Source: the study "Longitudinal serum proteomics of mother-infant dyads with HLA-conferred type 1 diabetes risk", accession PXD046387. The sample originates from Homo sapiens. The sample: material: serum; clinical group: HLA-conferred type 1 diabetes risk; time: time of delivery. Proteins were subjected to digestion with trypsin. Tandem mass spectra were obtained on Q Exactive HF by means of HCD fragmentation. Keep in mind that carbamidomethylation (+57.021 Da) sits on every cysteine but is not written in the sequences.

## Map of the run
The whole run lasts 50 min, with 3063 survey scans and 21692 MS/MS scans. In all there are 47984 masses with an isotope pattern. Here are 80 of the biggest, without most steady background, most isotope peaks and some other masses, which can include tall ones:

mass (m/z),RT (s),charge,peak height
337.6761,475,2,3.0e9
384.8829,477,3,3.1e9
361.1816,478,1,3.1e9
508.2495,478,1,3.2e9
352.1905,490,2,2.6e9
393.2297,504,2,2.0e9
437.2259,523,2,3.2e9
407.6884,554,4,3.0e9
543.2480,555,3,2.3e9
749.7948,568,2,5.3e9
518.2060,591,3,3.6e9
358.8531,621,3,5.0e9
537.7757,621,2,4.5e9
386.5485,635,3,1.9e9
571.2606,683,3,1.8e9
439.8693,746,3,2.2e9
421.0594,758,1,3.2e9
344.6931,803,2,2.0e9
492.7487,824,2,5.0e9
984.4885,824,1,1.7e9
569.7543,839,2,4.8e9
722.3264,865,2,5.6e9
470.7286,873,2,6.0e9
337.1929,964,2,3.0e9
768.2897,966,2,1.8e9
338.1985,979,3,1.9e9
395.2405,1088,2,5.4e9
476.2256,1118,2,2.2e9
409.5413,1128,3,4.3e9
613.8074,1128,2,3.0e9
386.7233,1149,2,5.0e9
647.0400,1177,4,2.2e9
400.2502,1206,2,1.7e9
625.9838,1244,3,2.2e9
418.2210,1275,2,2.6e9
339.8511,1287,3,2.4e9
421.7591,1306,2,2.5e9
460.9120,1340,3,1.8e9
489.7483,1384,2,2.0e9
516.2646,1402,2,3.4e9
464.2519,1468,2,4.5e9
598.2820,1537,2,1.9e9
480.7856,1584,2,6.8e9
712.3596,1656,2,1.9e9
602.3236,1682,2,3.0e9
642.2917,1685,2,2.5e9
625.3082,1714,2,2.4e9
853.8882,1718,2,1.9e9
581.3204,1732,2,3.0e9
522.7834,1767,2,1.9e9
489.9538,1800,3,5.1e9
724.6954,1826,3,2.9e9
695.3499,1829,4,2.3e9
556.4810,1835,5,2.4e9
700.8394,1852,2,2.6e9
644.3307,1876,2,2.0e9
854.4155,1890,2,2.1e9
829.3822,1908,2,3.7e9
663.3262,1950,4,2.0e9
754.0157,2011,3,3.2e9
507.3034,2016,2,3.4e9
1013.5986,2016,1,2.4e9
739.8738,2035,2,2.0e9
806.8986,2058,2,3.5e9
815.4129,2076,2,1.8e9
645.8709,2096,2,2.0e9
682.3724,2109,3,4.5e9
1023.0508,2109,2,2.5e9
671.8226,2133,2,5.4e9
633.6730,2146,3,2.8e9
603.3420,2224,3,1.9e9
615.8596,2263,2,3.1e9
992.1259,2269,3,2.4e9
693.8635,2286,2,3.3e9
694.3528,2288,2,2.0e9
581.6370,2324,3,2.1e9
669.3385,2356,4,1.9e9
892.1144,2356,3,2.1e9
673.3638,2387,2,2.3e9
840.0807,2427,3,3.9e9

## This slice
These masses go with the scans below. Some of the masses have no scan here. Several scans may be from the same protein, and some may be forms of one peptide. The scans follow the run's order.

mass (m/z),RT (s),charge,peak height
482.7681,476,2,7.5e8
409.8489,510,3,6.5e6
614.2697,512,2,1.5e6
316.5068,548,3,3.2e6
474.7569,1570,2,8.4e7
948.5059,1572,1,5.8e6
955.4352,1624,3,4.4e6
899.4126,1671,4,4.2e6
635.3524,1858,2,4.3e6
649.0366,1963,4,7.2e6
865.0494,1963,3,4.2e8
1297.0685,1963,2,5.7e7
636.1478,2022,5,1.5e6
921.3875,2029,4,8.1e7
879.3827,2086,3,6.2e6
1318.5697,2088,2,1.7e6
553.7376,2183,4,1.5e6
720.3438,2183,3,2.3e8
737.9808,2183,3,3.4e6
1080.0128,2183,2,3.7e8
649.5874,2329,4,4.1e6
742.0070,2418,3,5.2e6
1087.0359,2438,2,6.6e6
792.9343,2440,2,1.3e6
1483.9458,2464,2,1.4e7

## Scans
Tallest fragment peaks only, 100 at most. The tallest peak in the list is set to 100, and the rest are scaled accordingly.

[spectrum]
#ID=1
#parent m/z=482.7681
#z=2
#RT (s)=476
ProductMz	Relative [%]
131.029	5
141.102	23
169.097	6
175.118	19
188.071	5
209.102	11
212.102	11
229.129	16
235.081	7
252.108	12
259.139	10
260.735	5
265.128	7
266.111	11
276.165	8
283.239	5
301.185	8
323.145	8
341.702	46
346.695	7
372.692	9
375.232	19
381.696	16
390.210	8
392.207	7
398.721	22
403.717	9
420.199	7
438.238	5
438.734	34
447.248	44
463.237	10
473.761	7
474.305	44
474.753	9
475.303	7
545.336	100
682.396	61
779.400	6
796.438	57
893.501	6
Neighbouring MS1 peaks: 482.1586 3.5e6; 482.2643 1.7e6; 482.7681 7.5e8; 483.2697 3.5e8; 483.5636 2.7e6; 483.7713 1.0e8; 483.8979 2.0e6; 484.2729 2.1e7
Interpretation: APNHAVVTR [99%]
Matched peaks: 175.118 = y1 | 276.165 = y2 | 375.232 = y3 | 474.305 = y4 | 545.336 = y5 | 682.396 = y6 | 341.702 = y6++ | 796.438 = y7 | 398.721 = y7++ | 893.501 = y8 | 447.248 = y8++ | 169.097 = b2 | 420.199 = b4 | 259.139 = y2-NH3 | 779.400 = y7-NH3 | 390.210 = y7-NH3++ | 438.238 = y8-H2O++ | 438.734 = y8-NH3++ | 265.128 = b3-H2O | 266.111 = b3-NH3 | 141.102 = a2 | 473.761 = precursor-H2O++ | 209.102 = internal HA | 212.102 = internal PN | 252.108 = internal NH | 323.145 = internal NHA

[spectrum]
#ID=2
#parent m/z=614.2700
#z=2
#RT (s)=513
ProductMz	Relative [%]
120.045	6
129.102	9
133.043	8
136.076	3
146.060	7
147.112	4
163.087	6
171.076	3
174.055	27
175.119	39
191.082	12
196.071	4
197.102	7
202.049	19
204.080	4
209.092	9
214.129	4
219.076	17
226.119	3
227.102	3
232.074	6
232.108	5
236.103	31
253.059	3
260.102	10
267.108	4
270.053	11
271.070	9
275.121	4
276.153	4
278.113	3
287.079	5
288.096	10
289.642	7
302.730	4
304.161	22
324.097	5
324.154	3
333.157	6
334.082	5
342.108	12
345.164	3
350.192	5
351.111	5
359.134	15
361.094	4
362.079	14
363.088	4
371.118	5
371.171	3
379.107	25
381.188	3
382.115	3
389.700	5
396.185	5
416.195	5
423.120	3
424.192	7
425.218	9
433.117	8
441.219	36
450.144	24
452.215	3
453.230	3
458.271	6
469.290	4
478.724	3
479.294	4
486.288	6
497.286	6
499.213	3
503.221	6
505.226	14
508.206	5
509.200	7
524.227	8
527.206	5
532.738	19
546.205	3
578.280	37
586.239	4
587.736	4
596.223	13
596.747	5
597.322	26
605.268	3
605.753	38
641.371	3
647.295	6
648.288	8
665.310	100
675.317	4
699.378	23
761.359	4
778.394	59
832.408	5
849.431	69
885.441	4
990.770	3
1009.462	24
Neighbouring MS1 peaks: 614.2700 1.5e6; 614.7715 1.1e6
Interpretation: W(diox)CALSHHER [90%]
Matched peaks: 175.119 = y1 | 304.161 = y2 | 441.219 = y3 | 578.280 = y4 | 289.642 = y4++ | 665.310 = y5 | 333.157 = y5++ | 778.394 = y6 | 389.700 = y6++ | 849.431 = y7 | 425.218 = y7++ | 1009.462 = y8 | 379.107 = b2 | 450.144 = b3 | 424.192 = y3-NH3 | 647.295 = y5-H2O | 648.288 = y5-NH3 | 324.154 = y5-H2O++ | 381.188 = y6-NH3++ | 832.408 = y7-NH3 | 361.094 = b2-H2O | 191.082 = a1 | 351.111 = a2 | 605.268 = precursor-H2O++ | 605.753 = precursor-NH3++ | 204.080 = internal CA-CO | 232.074 = internal CA | 267.108 = internal HE | 133.043 = immonium C(cam)

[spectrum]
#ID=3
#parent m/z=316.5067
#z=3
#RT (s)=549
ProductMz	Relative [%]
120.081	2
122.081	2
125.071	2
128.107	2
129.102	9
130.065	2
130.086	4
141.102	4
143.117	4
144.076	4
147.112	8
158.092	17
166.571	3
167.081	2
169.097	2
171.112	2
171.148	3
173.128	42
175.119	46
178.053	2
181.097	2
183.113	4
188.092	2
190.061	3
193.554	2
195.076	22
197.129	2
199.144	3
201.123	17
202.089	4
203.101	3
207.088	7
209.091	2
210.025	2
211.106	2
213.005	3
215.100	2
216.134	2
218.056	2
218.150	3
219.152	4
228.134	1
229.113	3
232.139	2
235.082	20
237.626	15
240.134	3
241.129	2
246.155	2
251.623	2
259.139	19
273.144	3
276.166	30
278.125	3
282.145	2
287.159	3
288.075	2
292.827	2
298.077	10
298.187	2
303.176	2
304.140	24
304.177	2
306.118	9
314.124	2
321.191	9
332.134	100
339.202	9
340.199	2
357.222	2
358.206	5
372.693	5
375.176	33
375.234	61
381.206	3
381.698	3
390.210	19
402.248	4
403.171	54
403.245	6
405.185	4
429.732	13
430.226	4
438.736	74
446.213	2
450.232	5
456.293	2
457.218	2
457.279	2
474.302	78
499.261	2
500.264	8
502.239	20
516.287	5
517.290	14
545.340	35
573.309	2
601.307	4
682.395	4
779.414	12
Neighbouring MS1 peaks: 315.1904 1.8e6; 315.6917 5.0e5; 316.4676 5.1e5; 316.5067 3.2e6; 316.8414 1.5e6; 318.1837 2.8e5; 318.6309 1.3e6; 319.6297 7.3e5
Relative to scan 1, this peptide measures about 17.02 Da lighter. The peaks in common include scan 1's b2, y1, y2, y3, y4, y5 and y6. Shifted by that mass, divided by the ion's charge: that scan's b4 to 403.171, y7 to 779.414, y7++ to 390.210, y8++ to 438.736.
Interpretation: APN(-nh3)HAVVTR [90%]
Matched peaks: 175.119 = y1 | 276.166 = y2 | 375.234 = y3 | 474.302 = y4 | 545.340 = y5 | 682.395 = y6 | 779.414 = y7 | 390.210 = y7++ | 438.736 = y8++ | 292.827 = y8+++ | 169.097 = b2 | 403.171 = b4 | 202.089 = b4++ | 158.092 = y1-NH3 | 259.139 = y2-NH3 | 357.222 = y3-H2O | 358.206 = y3-NH3 | 456.293 = y4-H2O | 457.279 = y4-NH3 | 381.206 = y7-H2O++ | 381.698 = y7-NH3++ | 429.732 = y8-H2O++ | 430.226 = y8-NH3++ | 141.102 = a2 | 375.176 = a4 | 143.117 = internal AV-CO | 167.081 = internal PN(-nh3)-CO | 171.112 = internal AV | 171.148 = internal VV-CO | 173.128 = internal VT-CO | 183.113 = internal VT-H2O | 195.076 = internal PN(-nh3) | 199.144 = internal VV | 201.123 = internal VT | 207.088 = internal N(-nh3)H-CO | 235.082 = internal N(-nh3)H | 306.118 = internal N(-nh3)HA | 332.134 = internal PN(-nh3)H | 405.185 = internal N(-nh3)HAV | 502.239 = internal PN(-nh3)HAV | 601.307 = internal PN(-nh3)HAVV

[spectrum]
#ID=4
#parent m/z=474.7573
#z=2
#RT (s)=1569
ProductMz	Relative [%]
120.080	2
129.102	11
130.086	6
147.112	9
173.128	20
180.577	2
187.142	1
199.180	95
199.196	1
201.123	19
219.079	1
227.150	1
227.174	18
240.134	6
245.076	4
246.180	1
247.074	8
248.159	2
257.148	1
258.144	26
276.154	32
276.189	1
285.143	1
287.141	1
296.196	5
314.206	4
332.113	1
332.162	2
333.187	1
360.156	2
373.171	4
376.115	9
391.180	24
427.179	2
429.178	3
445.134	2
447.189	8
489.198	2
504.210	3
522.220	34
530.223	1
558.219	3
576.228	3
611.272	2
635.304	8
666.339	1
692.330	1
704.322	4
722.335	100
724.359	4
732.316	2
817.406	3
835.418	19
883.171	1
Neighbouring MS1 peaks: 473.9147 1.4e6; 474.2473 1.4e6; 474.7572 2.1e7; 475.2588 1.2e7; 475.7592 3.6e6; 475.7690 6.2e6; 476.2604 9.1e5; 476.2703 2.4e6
Interpretation: IISIMDEK [99%]
Matched peaks: 147.112 = y1 | 276.154 = y2 | 391.180 = y3 | 522.220 = y4 | 635.304 = y5 | 722.335 = y6 | 835.418 = y7 | 227.174 = b2 | 314.206 = b3 | 129.102 = y1-H2O | 130.086 = y1-NH3 | 258.144 = y2-H2O | 373.171 = y3-H2O | 504.210 = y4-H2O | 704.322 = y6-H2O | 817.406 = y7-H2O | 296.196 = b3-H2O | 199.180 = a2 | 173.128 = internal IS-CO | 201.123 = internal IS | 219.079 = internal MD-CO | 245.076 = internal DE | 247.074 = internal MD | 332.162 = internal SIM | 360.156 = internal IMD | 376.115 = internal MDE | 447.189 = internal SIMD | 489.198 = internal IMDE

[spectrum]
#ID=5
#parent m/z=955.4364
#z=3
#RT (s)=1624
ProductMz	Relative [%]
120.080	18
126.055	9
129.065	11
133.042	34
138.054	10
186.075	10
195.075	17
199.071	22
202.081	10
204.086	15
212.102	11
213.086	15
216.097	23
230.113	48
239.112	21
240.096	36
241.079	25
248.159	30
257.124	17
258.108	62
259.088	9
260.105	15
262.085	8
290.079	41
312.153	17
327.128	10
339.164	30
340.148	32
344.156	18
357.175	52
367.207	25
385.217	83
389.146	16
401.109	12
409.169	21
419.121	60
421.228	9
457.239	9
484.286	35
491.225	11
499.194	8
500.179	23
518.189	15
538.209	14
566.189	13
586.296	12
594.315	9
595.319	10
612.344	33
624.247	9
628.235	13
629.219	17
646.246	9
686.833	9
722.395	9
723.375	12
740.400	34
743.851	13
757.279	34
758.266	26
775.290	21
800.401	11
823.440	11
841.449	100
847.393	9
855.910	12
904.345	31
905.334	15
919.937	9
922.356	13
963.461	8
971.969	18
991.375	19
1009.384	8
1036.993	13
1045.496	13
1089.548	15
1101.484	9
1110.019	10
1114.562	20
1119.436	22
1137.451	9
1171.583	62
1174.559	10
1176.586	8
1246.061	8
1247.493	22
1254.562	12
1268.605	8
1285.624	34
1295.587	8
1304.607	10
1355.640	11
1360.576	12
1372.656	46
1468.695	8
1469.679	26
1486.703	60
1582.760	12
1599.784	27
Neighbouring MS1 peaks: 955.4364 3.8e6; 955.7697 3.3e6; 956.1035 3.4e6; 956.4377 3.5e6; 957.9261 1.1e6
Interpretation: QEVCEEFSQQLNSNGCITQQVHTK [99%]
Matched peaks: 248.159 = y2 | 385.217 = y3 | 484.286 = y4 | 612.344 = y5 | 740.400 = y6 | 841.449 = y7 | 421.228 = y7++ | 1114.562 = y9 | 1171.583 = y10 | 586.296 = y10++ | 1285.624 = y11 | 1372.656 = y12 | 686.833 = y12++ | 1486.703 = y13 | 743.851 = y13++ | 1599.784 = y14 | 800.401 = y14++ | 971.969 = y17++ | 1045.496 = y18++ | 1110.019 = y19++ | 1254.562 = y21++ | 258.108 = b2 | 357.175 = b3 | 646.246 = b5 | 775.290 = b6 | 922.356 = b7 | 1009.384 = b8 | 1137.451 = b9 | 367.207 = y3-H2O | 595.319 = y5-NH3 | 722.395 = y6-H2O | 723.375 = y6-NH3 | 823.440 = y7-H2O | 1268.605 = y11-NH3 | 1355.640 = y12-NH3 | 1468.695 = y13-H2O | 1469.679 = y13-NH3 | 1582.760 = y14-NH3 | 855.910 = y15-NH3++ | 919.937 = y16-NH3++ | 963.461 = y17-NH3++ | 1036.993 = y18-NH3++ | 1295.587 = y22-NH3++ | 240.096 = b2-H2O | 241.079 = b2-NH3 | 339.164 = b3-H2O | 340.148 = b3-NH3 | 499.194 = b4-H2O | 500.179 = b4-NH3 | 628.235 = b5-H2O | 629.219 = b5-NH3 | 757.279 = b6-H2O | 758.266 = b6-NH3 | 904.345 = b7-H2O | 905.334 = b7-NH3 | 991.375 = b8-H2O | 1119.436 = b9-H2O | 1247.493 = b10-H2O | 1360.576 = b11-H2O | 230.113 = a2 | 202.081 = internal NS | 216.097 = internal SQ | 239.112 = internal HT | 257.124 = internal QQ | 260.105 = internal VC | 262.085 = internal CE-CO | 290.079 = internal CE | 344.156 = internal SQQ | 389.146 = internal EVC | 401.109 = internal CEE-H2O | 419.121 = internal CEE | 457.239 = internal SQQL | 491.225 = internal FSQQ | 518.189 = internal EVCE | 566.189 = internal CEEF | 120.080 = immonium F | 133.042 = immonium C(cam)

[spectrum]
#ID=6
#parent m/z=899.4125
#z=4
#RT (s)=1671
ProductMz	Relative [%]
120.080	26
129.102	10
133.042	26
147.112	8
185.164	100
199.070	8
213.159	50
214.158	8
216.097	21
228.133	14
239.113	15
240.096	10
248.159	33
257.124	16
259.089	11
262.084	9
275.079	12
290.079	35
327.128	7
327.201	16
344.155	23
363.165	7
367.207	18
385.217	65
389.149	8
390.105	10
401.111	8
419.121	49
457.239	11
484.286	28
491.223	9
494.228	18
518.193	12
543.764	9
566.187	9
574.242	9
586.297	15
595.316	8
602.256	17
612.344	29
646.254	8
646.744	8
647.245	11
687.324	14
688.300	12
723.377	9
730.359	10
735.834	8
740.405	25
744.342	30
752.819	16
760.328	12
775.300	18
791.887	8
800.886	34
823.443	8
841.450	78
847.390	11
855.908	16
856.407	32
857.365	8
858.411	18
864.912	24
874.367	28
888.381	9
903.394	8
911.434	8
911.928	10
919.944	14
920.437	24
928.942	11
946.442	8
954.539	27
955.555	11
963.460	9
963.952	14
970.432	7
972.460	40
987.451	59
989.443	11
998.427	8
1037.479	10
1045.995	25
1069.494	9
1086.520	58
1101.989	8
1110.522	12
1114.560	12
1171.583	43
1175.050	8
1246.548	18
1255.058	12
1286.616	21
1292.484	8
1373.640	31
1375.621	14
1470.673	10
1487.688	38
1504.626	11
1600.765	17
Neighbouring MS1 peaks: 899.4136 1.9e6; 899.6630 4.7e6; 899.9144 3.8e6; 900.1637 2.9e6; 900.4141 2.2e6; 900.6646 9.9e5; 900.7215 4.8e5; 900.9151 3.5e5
Compared with scan 5, this peptide measures about 730.33 Da heavier. Shared peaks include scan 5's y3, y4, y5, y6, y7, y9, y10 and y10++.
Interpretation: VLNCDKQEVCEEFSQQLNSN(deam)GCITQQVHTK [99%]
Matched peaks: 147.112 = y1 | 248.159 = y2 | 385.217 = y3 | 484.286 = y4 | 612.344 = y5 | 740.405 = y6 | 841.450 = y7 | 954.539 = y8 | 1114.560 = y9 | 1171.583 = y10 | 586.297 = y10++ | 1286.616 = y11 | 1373.640 = y12 | 687.324 = y12++ | 1487.688 = y13 | 744.342 = y13++ | 1600.765 = y14 | 800.886 = y14++ | 864.912 = y15++ | 928.942 = y16++ | 972.460 = y17++ | 1045.995 = y18++ | 1110.522 = y19++ | 1255.058 = y21++ | 213.159 = b2 | 327.201 = b3 | 602.256 = b5 | 730.359 = b6 | 858.411 = b7 | 987.451 = b8 | 494.228 = b8++ | 1086.520 = b9 | 543.764 = b9++ | 1246.548 = b10 | 688.300 = b11++ | 1504.626 = b12 | 752.819 = b12++ | 129.102 = y1-H2O | 367.207 = y3-H2O | 595.316 = y5-NH3 | 723.377 = y6-NH3 | 823.443 = y7-H2O | 735.834 = y13-NH3++ | 791.887 = y14-H2O++ | 855.908 = y15-H2O++ | 856.407 = y15-NH3++ | 919.944 = y16-H2O++ | 920.437 = y16-NH3++ | 963.460 = y17-H2O++ | 963.952 = y17-NH3++ | 1037.479 = y18-NH3++ | 970.432 = b8-NH3 | 1069.494 = b9-NH3 | 185.164 = a2 | 216.097 = internal SQ | 228.133 = internal LN | 239.113 = internal HT | 257.124 = internal QQ | 259.089 = internal EE | 262.084 = internal CE-CO | 275.079 = internal NC | 290.079 = internal CE | 344.155 = internal SQQ | 363.165 = internal FSQ | 389.149 = internal EVC | 390.105 = internal NCD | 401.111 = internal CEE-H2O | 419.121 = internal CEE | 457.239 = internal SQQL | 491.223 = internal FSQQ | 518.193 = internal EVCE | 566.187 = internal CEEF | 120.080 = immonium F | 133.042 = immonium C(cam)

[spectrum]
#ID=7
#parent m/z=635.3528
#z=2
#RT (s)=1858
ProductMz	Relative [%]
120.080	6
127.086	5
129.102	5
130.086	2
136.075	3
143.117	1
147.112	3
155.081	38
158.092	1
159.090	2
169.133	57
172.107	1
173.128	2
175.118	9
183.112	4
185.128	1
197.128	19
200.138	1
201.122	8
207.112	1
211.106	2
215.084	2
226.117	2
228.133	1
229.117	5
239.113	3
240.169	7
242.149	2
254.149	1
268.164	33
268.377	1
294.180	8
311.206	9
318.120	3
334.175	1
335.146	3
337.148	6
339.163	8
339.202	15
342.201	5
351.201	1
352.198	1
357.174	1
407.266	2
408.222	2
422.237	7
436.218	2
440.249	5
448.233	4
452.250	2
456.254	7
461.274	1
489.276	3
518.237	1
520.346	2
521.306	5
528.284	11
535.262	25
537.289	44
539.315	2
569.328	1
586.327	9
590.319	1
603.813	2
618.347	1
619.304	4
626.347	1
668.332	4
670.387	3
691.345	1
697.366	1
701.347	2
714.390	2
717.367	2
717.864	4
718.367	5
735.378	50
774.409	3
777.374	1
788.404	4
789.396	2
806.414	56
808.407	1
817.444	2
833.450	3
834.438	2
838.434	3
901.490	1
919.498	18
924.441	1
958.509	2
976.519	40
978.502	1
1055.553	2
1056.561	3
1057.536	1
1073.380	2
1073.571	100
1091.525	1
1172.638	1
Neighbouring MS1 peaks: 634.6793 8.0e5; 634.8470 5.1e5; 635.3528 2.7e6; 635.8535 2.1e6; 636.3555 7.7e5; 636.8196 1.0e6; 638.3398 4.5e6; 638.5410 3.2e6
Interpretation: PVPGLATVSLCR [99%]
Matched peaks: 175.118 = y1 | 335.146 = y2 | 448.233 = y3 | 535.262 = y4 | 735.378 = y6 | 806.414 = y7 | 919.498 = y8 | 976.519 = y9 | 1073.571 = y10 | 537.289 = y10++ | 1172.638 = y11 | 197.128 = b2 | 294.180 = b3 | 351.201 = b4 | 158.092 = y1-NH3 | 318.120 = y2-NH3 | 518.237 = y4-NH3 | 717.367 = y6-H2O | 788.404 = y7-H2O | 789.396 = y7-NH3 | 901.490 = y8-H2O | 958.509 = y9-H2O | 1055.553 = y10-H2O | 528.284 = y10-H2O++ | 169.133 = a2 | 626.347 = precursor-H2O++ | 127.086 = internal PG-CO | 155.081 = internal PG | 173.128 = internal TV-CO | 183.112 = internal TV-H2O | 185.128 = internal LA | 201.122 = internal TV | 242.149 = internal GLA | 254.149 = internal VPG | 268.164 = internal PGL | 339.202 = internal PGLA | 440.249 = internal PGLAT | 539.315 = internal PGLATV

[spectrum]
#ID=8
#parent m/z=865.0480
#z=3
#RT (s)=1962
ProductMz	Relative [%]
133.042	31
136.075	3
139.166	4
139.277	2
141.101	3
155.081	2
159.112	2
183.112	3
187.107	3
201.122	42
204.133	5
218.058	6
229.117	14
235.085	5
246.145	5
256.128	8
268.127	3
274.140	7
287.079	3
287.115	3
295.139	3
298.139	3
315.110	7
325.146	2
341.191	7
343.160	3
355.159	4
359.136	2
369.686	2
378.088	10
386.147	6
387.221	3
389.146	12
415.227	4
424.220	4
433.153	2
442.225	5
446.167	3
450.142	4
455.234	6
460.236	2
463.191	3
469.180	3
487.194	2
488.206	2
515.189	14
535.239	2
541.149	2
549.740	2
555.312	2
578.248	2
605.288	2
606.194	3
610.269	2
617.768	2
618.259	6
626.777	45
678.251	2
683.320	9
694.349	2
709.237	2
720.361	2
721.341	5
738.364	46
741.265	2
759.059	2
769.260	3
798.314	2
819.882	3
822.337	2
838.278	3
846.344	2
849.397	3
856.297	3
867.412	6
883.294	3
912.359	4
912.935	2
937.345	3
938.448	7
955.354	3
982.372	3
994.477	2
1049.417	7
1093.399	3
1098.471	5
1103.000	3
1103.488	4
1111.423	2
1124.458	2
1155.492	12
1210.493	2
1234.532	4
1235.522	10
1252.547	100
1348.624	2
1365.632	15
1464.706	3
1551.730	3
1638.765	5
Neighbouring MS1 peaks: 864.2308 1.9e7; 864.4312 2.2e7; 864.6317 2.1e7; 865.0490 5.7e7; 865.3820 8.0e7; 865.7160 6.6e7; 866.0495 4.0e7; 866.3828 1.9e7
Interpretation: DLCGCYSVSSVLPGCAEPWNHGK [99%]
Matched peaks: 204.133 = y2 | 341.191 = y3 | 455.234 = y4 | 738.364 = y6 | 369.686 = y6++ | 867.412 = y7 | 938.448 = y8 | 1098.471 = y9 | 549.740 = y9++ | 1155.492 = y10 | 578.248 = y10++ | 1252.547 = y11 | 626.777 = y11++ | 1365.632 = y12 | 683.320 = y12++ | 1464.706 = y13 | 1551.730 = y14 | 1638.765 = y15 | 819.882 = y15++ | 912.935 = y17++ | 994.477 = y18++ | 1103.000 = y20++ | 229.117 = b2 | 389.146 = b3 | 446.167 = b4 | 606.194 = b5 | 769.260 = b6 | 856.297 = b7 | 955.354 = b8 | 187.107 = y2-NH3 | 721.341 = y6-NH3 | 849.397 = y7-H2O | 1234.532 = y11-H2O | 1235.522 = y11-NH3 | 617.768 = y11-H2O++ | 618.259 = y11-NH3++ | 838.278 = b7-H2O | 937.345 = b8-H2O | 1111.423 = b10-H2O | 1210.493 = b11-H2O | 201.122 = a2 | 741.265 = a6 | 155.081 = internal PG | 218.058 = internal CG | 256.128 = internal SVS-H2O | 274.140 = internal SVS | 298.139 = internal AEP | 315.110 = internal PGC | 378.088 = internal CGC | 386.147 = internal PGCA | 387.221 = internal SSVL | 515.189 = internal PGCAE | 535.239 = internal PWNH | 541.149 = internal CGCY | 133.042 = immonium C(cam) | 136.075 = immonium Y

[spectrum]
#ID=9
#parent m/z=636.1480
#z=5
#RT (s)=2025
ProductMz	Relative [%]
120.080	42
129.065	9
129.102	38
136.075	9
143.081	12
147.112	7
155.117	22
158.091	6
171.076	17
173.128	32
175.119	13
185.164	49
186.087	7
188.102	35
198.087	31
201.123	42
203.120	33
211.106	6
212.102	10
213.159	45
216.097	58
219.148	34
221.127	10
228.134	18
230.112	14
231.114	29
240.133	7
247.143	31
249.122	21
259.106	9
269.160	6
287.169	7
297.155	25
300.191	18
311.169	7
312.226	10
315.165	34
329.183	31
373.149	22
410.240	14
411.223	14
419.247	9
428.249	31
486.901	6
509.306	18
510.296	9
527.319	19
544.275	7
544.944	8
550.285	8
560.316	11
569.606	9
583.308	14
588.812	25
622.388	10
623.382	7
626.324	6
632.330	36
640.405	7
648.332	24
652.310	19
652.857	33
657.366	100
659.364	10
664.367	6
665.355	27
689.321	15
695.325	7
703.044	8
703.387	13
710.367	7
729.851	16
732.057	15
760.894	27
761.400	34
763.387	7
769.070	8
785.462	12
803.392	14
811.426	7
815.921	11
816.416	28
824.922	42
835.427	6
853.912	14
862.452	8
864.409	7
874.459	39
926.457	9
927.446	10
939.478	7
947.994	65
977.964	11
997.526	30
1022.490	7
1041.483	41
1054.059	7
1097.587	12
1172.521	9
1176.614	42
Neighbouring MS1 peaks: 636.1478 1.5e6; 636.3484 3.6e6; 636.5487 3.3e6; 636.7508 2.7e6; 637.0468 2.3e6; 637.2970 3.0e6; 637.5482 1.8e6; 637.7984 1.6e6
Interpretation: NTVLVLNTQSLVFVQTDKPMYKPGQTVR [99%]
Matched peaks: 175.119 = y1 | 560.316 = y5 | 657.366 = y6 | 329.183 = y6++ | 785.462 = y7 | 1176.614 = y10 | 588.812 = y10++ | 652.857 = y11++ | 710.367 = y12++ | 760.894 = y13++ | 824.922 = y14++ | 550.285 = y14+++ | 874.459 = y15++ | 583.308 = y15+++ | 947.994 = y16++ | 632.330 = y16+++ | 997.526 = y17++ | 665.355 = y17+++ | 1054.059 = y18++ | 703.044 = y18+++ | 1097.587 = y19++ | 732.057 = y19+++ | 216.097 = b2 | 315.165 = b3 | 428.249 = b4 | 527.319 = b5 | 640.405 = b6 | 158.091 = y1-NH3 | 815.921 = y14-H2O++ | 816.416 = y14-NH3++ | 939.478 = y16-NH3++ | 198.087 = b2-H2O | 297.155 = b3-H2O | 410.240 = b4-H2O | 411.223 = b4-NH3 | 509.306 = b5-H2O | 510.296 = b5-NH3 | 622.388 = b6-H2O | 623.382 = b6-NH3 | 188.102 = a2 | 287.169 = a3 | 173.128 = internal TV-CO | 185.164 = internal VL-CO | 186.087 = internal GQ | 201.123 = internal TV | 212.102 = internal TQ-H2O | 213.159 = internal VL | 219.148 = internal VF-CO | 228.134 = internal LN | 230.112 = internal TQ | 247.143 = internal VF | 300.191 = internal SLV | 312.226 = internal VLV | 120.080 = immonium F | 136.075 = immonium Y | 761.400 = y13++ isotope

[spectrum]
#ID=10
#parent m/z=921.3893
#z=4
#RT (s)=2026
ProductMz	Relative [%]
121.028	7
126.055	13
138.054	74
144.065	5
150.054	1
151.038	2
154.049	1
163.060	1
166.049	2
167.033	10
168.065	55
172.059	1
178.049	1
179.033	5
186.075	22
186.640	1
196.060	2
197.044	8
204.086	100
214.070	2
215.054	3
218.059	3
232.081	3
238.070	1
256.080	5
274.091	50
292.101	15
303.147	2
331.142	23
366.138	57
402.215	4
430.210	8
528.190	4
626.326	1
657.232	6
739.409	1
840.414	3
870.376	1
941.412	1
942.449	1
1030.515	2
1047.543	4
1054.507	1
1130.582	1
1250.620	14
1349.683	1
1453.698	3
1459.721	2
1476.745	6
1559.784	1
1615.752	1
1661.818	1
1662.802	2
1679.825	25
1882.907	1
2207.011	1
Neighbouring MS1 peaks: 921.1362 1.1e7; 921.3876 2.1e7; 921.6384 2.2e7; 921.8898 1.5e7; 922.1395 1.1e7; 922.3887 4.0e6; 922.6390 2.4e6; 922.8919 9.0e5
Interpretation: CGLVPVLAENYN(HexNAc4Hex5NeuAc2)K selected as M+1 [90%]
Matched peaks: 1047.543 = y9 | 218.059 = b2 | 331.142 = b3 | 430.210 = b4 | 626.326 = b6 | 739.409 = b7 | 1030.515 = y9-NH3 | 303.147 = a3 | 402.215 = a4 | 138.054 = HexNAc fragment oxonium | 144.065 = HexNAc fragment oxonium | 168.065 = HexNAc-2H2O oxonium | 186.075 = HexNAc-H2O oxonium | 204.086 = HexNAc oxonium | 274.091 = NeuAc-H2O oxonium | 292.101 = NeuAc oxonium | 366.138 = HexHexNAc oxonium | 528.190 = Hex2HexNAc oxonium | 657.232 = HexHexNAcNeuAc oxonium | 840.414 = Y1++ | 1476.745 = Y0 | 1679.825 = Y1 | 1882.907 = Y2 | 2207.011 = Y4

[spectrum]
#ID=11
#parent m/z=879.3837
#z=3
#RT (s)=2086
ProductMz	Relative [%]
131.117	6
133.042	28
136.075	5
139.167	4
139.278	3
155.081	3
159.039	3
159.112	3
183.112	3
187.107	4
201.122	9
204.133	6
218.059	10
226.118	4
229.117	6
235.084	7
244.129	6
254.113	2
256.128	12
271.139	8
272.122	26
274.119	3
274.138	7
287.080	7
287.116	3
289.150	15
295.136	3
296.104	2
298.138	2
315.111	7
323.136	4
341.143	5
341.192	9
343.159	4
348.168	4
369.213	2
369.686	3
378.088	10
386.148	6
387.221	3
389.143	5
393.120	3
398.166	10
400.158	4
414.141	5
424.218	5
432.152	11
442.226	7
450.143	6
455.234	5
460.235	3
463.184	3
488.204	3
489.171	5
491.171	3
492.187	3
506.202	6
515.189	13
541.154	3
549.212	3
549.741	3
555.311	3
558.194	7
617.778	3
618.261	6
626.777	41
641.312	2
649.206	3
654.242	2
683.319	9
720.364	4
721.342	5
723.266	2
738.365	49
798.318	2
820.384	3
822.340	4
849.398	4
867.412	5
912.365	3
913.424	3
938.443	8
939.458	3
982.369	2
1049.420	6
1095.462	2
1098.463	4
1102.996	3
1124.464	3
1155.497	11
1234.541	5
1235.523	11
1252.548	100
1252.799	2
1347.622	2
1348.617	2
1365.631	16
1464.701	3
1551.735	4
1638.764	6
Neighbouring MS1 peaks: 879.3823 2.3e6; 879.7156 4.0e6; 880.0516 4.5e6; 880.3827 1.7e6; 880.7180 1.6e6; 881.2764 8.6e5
Against scan 8, this peptide measures about 43.01 Da heavier. Shared peaks include scan 8's y11, y11++, y12, y12++, y13, y14, y15 and y20++. Shifted by that mass: that scan's b2 to 272.122, b3 to 432.152, b4 to 489.171, b5 to 649.206.
Interpretation: (carb)-DLCGCYSVSSVLPGCAEPWNHGK [85%]
Matched peaks: 204.133 = y2 | 341.192 = y3 | 455.234 = y4 | 641.312 = y5 | 738.365 = y6 | 369.686 = y6++ | 867.412 = y7 | 938.443 = y8 | 549.741 = y9++ | 1155.497 = y10 | 1252.548 = y11 | 626.777 = y11++ | 1365.631 = y12 | 683.319 = y12++ | 1464.701 = y13 | 1551.735 = y14 | 1638.764 = y15 | 1102.996 = y20++ | 159.039 = b1 | 272.122 = b2 | 432.152 = b3 | 489.171 = b4 | 649.206 = b5 | 187.107 = y2-NH3 | 721.342 = y6-NH3 | 849.398 = y7-H2O | 1234.541 = y11-H2O | 1235.523 = y11-NH3 | 617.778 = y11-H2O++ | 618.261 = y11-NH3++ | 1347.622 = y12-H2O | 1348.617 = y12-NH3 | 254.113 = b2-H2O | 414.141 = b3-H2O | 244.129 = a2 | 155.081 = internal PG | 218.059 = internal CG | 256.128 = internal SVS-H2O | 274.119 = internal LC | 274.138 = internal SVS | 298.138 = internal AEP | 315.111 = internal PGC | 378.088 = internal CGC | 386.148 = internal PGCA | 387.221 = internal SSVL | 491.171 = internal LCGC | 515.189 = internal PGCAE | 541.154 = internal CGCY | 133.042 = immonium C(cam) | 136.075 = immonium Y

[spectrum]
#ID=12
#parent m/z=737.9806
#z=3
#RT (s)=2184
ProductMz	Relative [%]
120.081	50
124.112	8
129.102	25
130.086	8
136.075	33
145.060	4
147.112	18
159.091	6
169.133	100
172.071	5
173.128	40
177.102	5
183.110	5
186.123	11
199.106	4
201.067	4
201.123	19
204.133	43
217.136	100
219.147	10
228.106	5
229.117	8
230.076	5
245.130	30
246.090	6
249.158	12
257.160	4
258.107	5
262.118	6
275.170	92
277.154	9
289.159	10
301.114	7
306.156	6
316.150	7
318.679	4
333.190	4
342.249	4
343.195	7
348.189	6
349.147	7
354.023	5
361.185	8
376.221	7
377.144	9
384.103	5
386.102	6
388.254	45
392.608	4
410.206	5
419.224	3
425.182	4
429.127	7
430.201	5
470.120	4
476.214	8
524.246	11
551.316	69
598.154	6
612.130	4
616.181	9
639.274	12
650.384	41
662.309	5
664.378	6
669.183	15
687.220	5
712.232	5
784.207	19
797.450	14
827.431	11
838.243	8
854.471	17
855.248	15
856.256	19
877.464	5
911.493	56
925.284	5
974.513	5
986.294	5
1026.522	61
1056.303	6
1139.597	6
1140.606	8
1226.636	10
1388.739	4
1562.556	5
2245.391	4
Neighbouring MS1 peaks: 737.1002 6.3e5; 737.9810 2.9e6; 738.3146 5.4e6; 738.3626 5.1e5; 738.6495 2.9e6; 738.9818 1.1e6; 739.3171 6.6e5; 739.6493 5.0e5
Interpretation: IMNGEADAMSLDGGFVYIAGK, carrying an iron(III) ion in place of three protons (+52.911 Da) at an undetermined site [90%]
Matched peaks: 147.112 = y1 | 204.133 = y2 | 275.170 = y3 | 388.254 = y4 | 551.316 = y5 | 650.384 = y6 | 797.450 = y7 | 854.471 = y8 | 911.493 = y9 | 1026.522 = y10 | 1139.597 = y11 | 1226.636 = y12 | 245.130 = b2 | 598.154 = b5 | 669.183 = b6 | 784.207 = b7 | 855.248 = b8 | 986.294 = b9 | 1562.556 = b15 | 129.102 = y1-H2O | 130.086 = y1-NH3 | 186.123 = y2-H2O | 257.160 = y3-H2O | 419.224 = y8-NH3++ | 1056.303 = b10-NH3 | 217.136 = a2 | 172.071 = internal NG | 173.128 = internal SL-CO | 183.110 = internal SL-H2O | 201.123 = internal SL | 229.117 = internal LD | 230.076 = internal DGG | 246.090 = internal MN | 249.158 = internal YI-CO | 258.107 = internal ADA | 262.118 = internal GGF | 277.154 = internal YI | 316.150 = internal SLD | 348.189 = internal YIA | 354.023 = internal NGE(fe) | 361.185 = internal GGFV | 376.221 = internal VYI | 377.144 = internal DGGF | 410.206 = internal FVY | 120.081 = immonium F | 136.075 = immonium Y | 1140.606 = y11 isotope

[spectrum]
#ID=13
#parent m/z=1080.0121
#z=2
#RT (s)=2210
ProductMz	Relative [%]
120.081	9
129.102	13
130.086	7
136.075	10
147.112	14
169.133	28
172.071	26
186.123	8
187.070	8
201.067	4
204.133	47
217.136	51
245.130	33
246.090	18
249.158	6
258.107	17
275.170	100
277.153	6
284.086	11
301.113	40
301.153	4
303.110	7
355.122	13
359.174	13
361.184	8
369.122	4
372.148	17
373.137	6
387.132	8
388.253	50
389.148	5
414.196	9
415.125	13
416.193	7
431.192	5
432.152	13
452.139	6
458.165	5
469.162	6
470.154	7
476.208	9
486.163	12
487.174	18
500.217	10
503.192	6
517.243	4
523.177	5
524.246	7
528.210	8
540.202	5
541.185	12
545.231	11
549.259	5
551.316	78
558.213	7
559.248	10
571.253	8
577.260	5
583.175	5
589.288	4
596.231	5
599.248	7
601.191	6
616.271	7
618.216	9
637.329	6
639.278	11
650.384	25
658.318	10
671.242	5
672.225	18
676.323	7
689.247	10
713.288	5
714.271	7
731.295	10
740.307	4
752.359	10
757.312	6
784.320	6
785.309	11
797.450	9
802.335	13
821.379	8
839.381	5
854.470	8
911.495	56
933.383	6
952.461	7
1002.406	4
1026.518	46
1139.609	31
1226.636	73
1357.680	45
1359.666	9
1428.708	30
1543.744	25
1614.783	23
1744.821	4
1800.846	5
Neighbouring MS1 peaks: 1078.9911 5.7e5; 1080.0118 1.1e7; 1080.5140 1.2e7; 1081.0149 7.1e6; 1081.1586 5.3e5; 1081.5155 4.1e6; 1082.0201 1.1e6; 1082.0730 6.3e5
Against scan 12, this peptide measures about 52.91 Da lighter. Recurring here: scan 12's y5, y6, y7, y8, y9, y10, y11 and y12. Moved by the same mass: scan 12's b5 to 545.231, b6 to 616.271, b7 to 731.295, b8 to 802.335, b9 to 933.383.
Interpretation: IMNGEADAMSLDGGFVYIAGK [99%]
Matched peaks: 147.112 = y1 | 204.133 = y2 | 275.170 = y3 | 388.253 = y4 | 551.316 = y5 | 650.384 = y6 | 797.450 = y7 | 854.470 = y8 | 911.495 = y9 | 1026.518 = y10 | 1139.609 = y11 | 1226.636 = y12 | 1357.680 = y13 | 1428.708 = y14 | 1543.744 = y15 | 1614.783 = y16 | 1800.846 = y18 | 245.130 = b2 | 359.174 = b3 | 416.193 = b4 | 545.231 = b5 | 616.271 = b6 | 731.295 = b7 | 802.335 = b8 | 933.383 = b9 | 129.102 = y1-H2O | 130.086 = y1-NH3 | 186.123 = y2-H2O | 528.210 = b5-NH3 | 599.248 = b6-NH3 | 713.288 = b7-H2O | 714.271 = b7-NH3 | 784.320 = b8-H2O | 785.309 = b8-NH3 | 1002.406 = b10-H2O | 217.136 = a2 | 517.243 = a5 | 172.071 = internal NG | 187.070 = internal GE | 246.090 = internal MN | 249.158 = internal YI-CO | 258.107 = internal GEA | 277.153 = internal YI | 301.113 = internal NGE | 303.110 = internal MNG | 361.184 = internal GGFV | 372.148 = internal NGEA | 389.148 = internal ADAM | 432.152 = internal MNGE | 120.081 = immonium F | 136.075 = immonium Y

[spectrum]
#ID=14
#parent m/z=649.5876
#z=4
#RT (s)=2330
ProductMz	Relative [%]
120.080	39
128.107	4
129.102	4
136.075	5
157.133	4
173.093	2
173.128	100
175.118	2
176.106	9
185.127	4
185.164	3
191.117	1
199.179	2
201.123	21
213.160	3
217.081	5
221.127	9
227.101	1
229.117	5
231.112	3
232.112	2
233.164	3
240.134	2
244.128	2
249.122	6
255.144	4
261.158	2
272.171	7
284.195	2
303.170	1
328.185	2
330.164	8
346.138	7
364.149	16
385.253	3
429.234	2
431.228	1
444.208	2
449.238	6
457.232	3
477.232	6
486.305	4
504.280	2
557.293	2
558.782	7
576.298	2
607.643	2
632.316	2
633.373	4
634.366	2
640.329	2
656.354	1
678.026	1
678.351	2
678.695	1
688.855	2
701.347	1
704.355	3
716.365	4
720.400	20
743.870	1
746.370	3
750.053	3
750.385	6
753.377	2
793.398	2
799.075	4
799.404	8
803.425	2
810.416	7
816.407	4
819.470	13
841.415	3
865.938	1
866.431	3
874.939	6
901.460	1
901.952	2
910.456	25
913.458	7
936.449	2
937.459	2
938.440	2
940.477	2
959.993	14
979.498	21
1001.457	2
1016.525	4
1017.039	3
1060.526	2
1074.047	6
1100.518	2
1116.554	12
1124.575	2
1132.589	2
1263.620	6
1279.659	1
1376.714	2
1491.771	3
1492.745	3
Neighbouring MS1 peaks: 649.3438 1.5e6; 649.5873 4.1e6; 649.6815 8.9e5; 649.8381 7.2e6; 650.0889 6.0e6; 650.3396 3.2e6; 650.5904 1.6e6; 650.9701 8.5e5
Interpretation: SLFTDLVAEKDLFHCVSFTLPR [99%]
Matched peaks: 175.118 = y1 | 272.171 = y2 | 385.253 = y3 | 486.305 = y4 | 633.373 = y5 | 720.400 = y6 | 819.470 = y7 | 979.498 = y8 | 1116.554 = y9 | 558.782 = y9++ | 1263.620 = y10 | 632.316 = y10++ | 1376.714 = y11 | 688.855 = y11++ | 746.370 = y12++ | 810.416 = y13++ | 874.939 = y14++ | 910.456 = y15++ | 959.993 = y16++ | 640.329 = y16+++ | 1016.525 = y17++ | 678.026 = y17+++ | 1074.047 = y18++ | 716.365 = y18+++ | 1124.575 = y19++ | 750.053 = y19+++ | 799.075 = y20+++ | 201.123 = b2 | 449.238 = b4 | 255.144 = y2-NH3 | 865.938 = y14-H2O++ | 866.431 = y14-NH3++ | 901.460 = y15-H2O++ | 901.952 = y15-NH3++ | 431.228 = b4-H2O | 173.128 = a2 | 185.164 = internal LV-CO | 213.160 = internal LV | 217.081 = internal TD | 221.127 = internal FT-CO | 229.117 = internal DL | 231.112 = internal FT-H2O | 233.164 = internal LF-CO | 244.128 = internal KD | 249.122 = internal FT | 261.158 = internal LF | 284.195 = internal LVA | 328.185 = internal DLV | 330.164 = internal TDL | 346.138 = internal FTD-H2O | 364.149 = internal FTD | 429.234 = internal TDLV | 444.208 = internal AEKD | 477.232 = internal LFTD | 504.280 = internal KDLF | 120.080 = immonium F | 750.385 = y19+++ isotope | 799.404 = y20+++ isotope

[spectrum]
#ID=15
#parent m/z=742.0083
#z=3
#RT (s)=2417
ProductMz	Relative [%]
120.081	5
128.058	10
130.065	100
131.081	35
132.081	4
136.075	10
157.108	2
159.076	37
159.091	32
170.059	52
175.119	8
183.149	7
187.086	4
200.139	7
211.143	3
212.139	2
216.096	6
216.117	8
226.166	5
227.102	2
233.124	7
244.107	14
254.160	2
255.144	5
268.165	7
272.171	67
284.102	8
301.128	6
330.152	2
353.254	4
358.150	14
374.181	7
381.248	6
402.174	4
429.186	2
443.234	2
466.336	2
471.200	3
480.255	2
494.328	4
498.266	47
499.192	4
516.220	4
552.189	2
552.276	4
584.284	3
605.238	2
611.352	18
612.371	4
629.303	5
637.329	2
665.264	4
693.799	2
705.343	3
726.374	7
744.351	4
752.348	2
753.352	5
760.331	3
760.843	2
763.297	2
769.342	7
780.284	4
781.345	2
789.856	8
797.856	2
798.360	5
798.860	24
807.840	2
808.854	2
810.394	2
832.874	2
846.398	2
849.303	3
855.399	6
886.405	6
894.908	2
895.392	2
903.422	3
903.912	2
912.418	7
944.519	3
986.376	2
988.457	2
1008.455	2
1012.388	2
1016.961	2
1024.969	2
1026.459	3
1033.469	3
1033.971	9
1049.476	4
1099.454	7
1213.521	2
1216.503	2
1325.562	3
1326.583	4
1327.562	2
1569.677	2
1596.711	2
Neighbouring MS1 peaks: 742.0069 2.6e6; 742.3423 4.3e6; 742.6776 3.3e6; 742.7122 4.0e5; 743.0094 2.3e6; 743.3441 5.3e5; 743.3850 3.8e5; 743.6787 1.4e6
Interpretation: unknown

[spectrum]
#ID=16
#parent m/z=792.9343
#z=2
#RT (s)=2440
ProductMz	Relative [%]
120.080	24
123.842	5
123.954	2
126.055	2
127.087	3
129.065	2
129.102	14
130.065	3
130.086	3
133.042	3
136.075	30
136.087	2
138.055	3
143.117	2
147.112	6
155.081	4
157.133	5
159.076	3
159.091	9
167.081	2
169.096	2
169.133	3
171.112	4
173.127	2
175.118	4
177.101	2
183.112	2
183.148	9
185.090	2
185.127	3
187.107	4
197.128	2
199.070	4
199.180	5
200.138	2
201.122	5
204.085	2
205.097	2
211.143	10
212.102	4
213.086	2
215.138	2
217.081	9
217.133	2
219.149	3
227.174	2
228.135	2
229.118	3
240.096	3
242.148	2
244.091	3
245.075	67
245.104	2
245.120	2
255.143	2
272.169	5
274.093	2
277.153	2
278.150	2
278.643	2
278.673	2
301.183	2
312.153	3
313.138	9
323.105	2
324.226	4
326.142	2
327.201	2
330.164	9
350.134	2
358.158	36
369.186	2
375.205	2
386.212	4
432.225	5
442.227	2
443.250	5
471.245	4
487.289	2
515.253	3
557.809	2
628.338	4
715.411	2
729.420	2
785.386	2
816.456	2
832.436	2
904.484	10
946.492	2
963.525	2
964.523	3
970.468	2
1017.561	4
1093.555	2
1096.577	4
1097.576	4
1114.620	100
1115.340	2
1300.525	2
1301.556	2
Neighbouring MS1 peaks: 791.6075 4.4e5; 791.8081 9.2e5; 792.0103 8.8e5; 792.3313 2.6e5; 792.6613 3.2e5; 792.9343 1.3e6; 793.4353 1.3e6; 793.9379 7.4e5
Interpretation: N(deam)ELIPLIYLENPR [98%]
Matched peaks: 175.118 = y1 | 272.169 = y2 | 386.212 = y3 | 515.253 = y4 | 628.338 = y5 | 904.484 = y7 | 1017.561 = y8 | 1114.620 = y9 | 557.809 = y9++ | 245.075 = b2 | 358.158 = b3 | 471.245 = b4 | 255.143 = y2-NH3 | 369.186 = y3-NH3 | 217.081 = a2 | 330.164 = a3 | 443.250 = a4 | 183.148 = internal IP-CO | 199.180 = internal LI-CO | 211.143 = internal IP | 212.102 = internal NP | 227.174 = internal LI | 244.091 = internal EN | 277.153 = internal IY | 324.226 = internal LIP | 487.289 = internal PLIY | 136.075 = immonium Y

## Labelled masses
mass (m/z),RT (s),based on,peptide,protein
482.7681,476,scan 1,APNHAVVTR,TF
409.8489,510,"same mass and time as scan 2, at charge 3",W(diox)CALSHHER,TF
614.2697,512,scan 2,W(diox)CALSHHER,TF
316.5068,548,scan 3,APN(-nh3)HAVVTR,TF
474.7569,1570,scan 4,IISIMDEK,PZP
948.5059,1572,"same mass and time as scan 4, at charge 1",IISIMDEK,PZP
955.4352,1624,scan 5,QEVCEEFSQQLNSNGCITQQVHTK,PZP
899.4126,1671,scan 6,VLNCDKQEVCEEFSQQLNSN(deam)GCITQQVHTK,PZP
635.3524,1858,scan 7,PVPGLATVSLCR,PZP
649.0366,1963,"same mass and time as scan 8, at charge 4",DLCGCYSVSSVLPGCAEPWNHGK,IGHA1
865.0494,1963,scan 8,DLCGCYSVSSVLPGCAEPWNHGK,IGHA1
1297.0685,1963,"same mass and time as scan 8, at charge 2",DLCGCYSVSSVLPGCAEPWNHGK,IGHA1
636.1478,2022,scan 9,NTVLVLNTQSLVFVQTDKPMYKPGQTVR,PZP
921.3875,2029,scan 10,CGLVPVLAENYN(HexNAc4Hex5NeuAc2)K selected as M+1,TF
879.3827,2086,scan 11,(carb)-DLCGCYSVSSVLPGCAEPWNHGK,IGHA1
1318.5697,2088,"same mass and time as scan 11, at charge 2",(carb)-DLCGCYSVSSVLPGCAEPWNHGK,IGHA1
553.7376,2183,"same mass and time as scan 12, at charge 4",IMNGEADAMSLDGGFVYIAGK with an iron(III) ion in place of three protons (+52.911 Da) (unlocalised),TF
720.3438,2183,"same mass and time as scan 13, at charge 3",IMNGEADAMSLDGGFVYIAGK,TF
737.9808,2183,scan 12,IMNGEADAMSLDGGFVYIAGK with an iron(III) ion in place of three protons (+52.911 Da) (unlocalised),TF
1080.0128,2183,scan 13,IMNGEADAMSLDGGFVYIAGK,TF
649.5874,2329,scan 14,SLFTDLVAEKDLFHCVSFTLPR,PZP
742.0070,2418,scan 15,no label,-
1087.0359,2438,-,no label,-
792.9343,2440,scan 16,N(deam)ELIPLIYLENPR,PZP
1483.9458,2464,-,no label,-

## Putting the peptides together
- Scans 1, 2, 3, 10, 12 and 13: 4 peptides of Serotransferrin (TF, P02787). These scans cover residues 363-371, 400-433 and 601-609 of its 698 residues.
- Scans 4, 5, 6, 7, 9, 14 and 16: 7 peptides of Pregnancy zone protein (PZP, P20742). These scans cover residues 71-92, 117-144, 158-170, 237-244, 258-269 and 274-303 of its 1482 residues.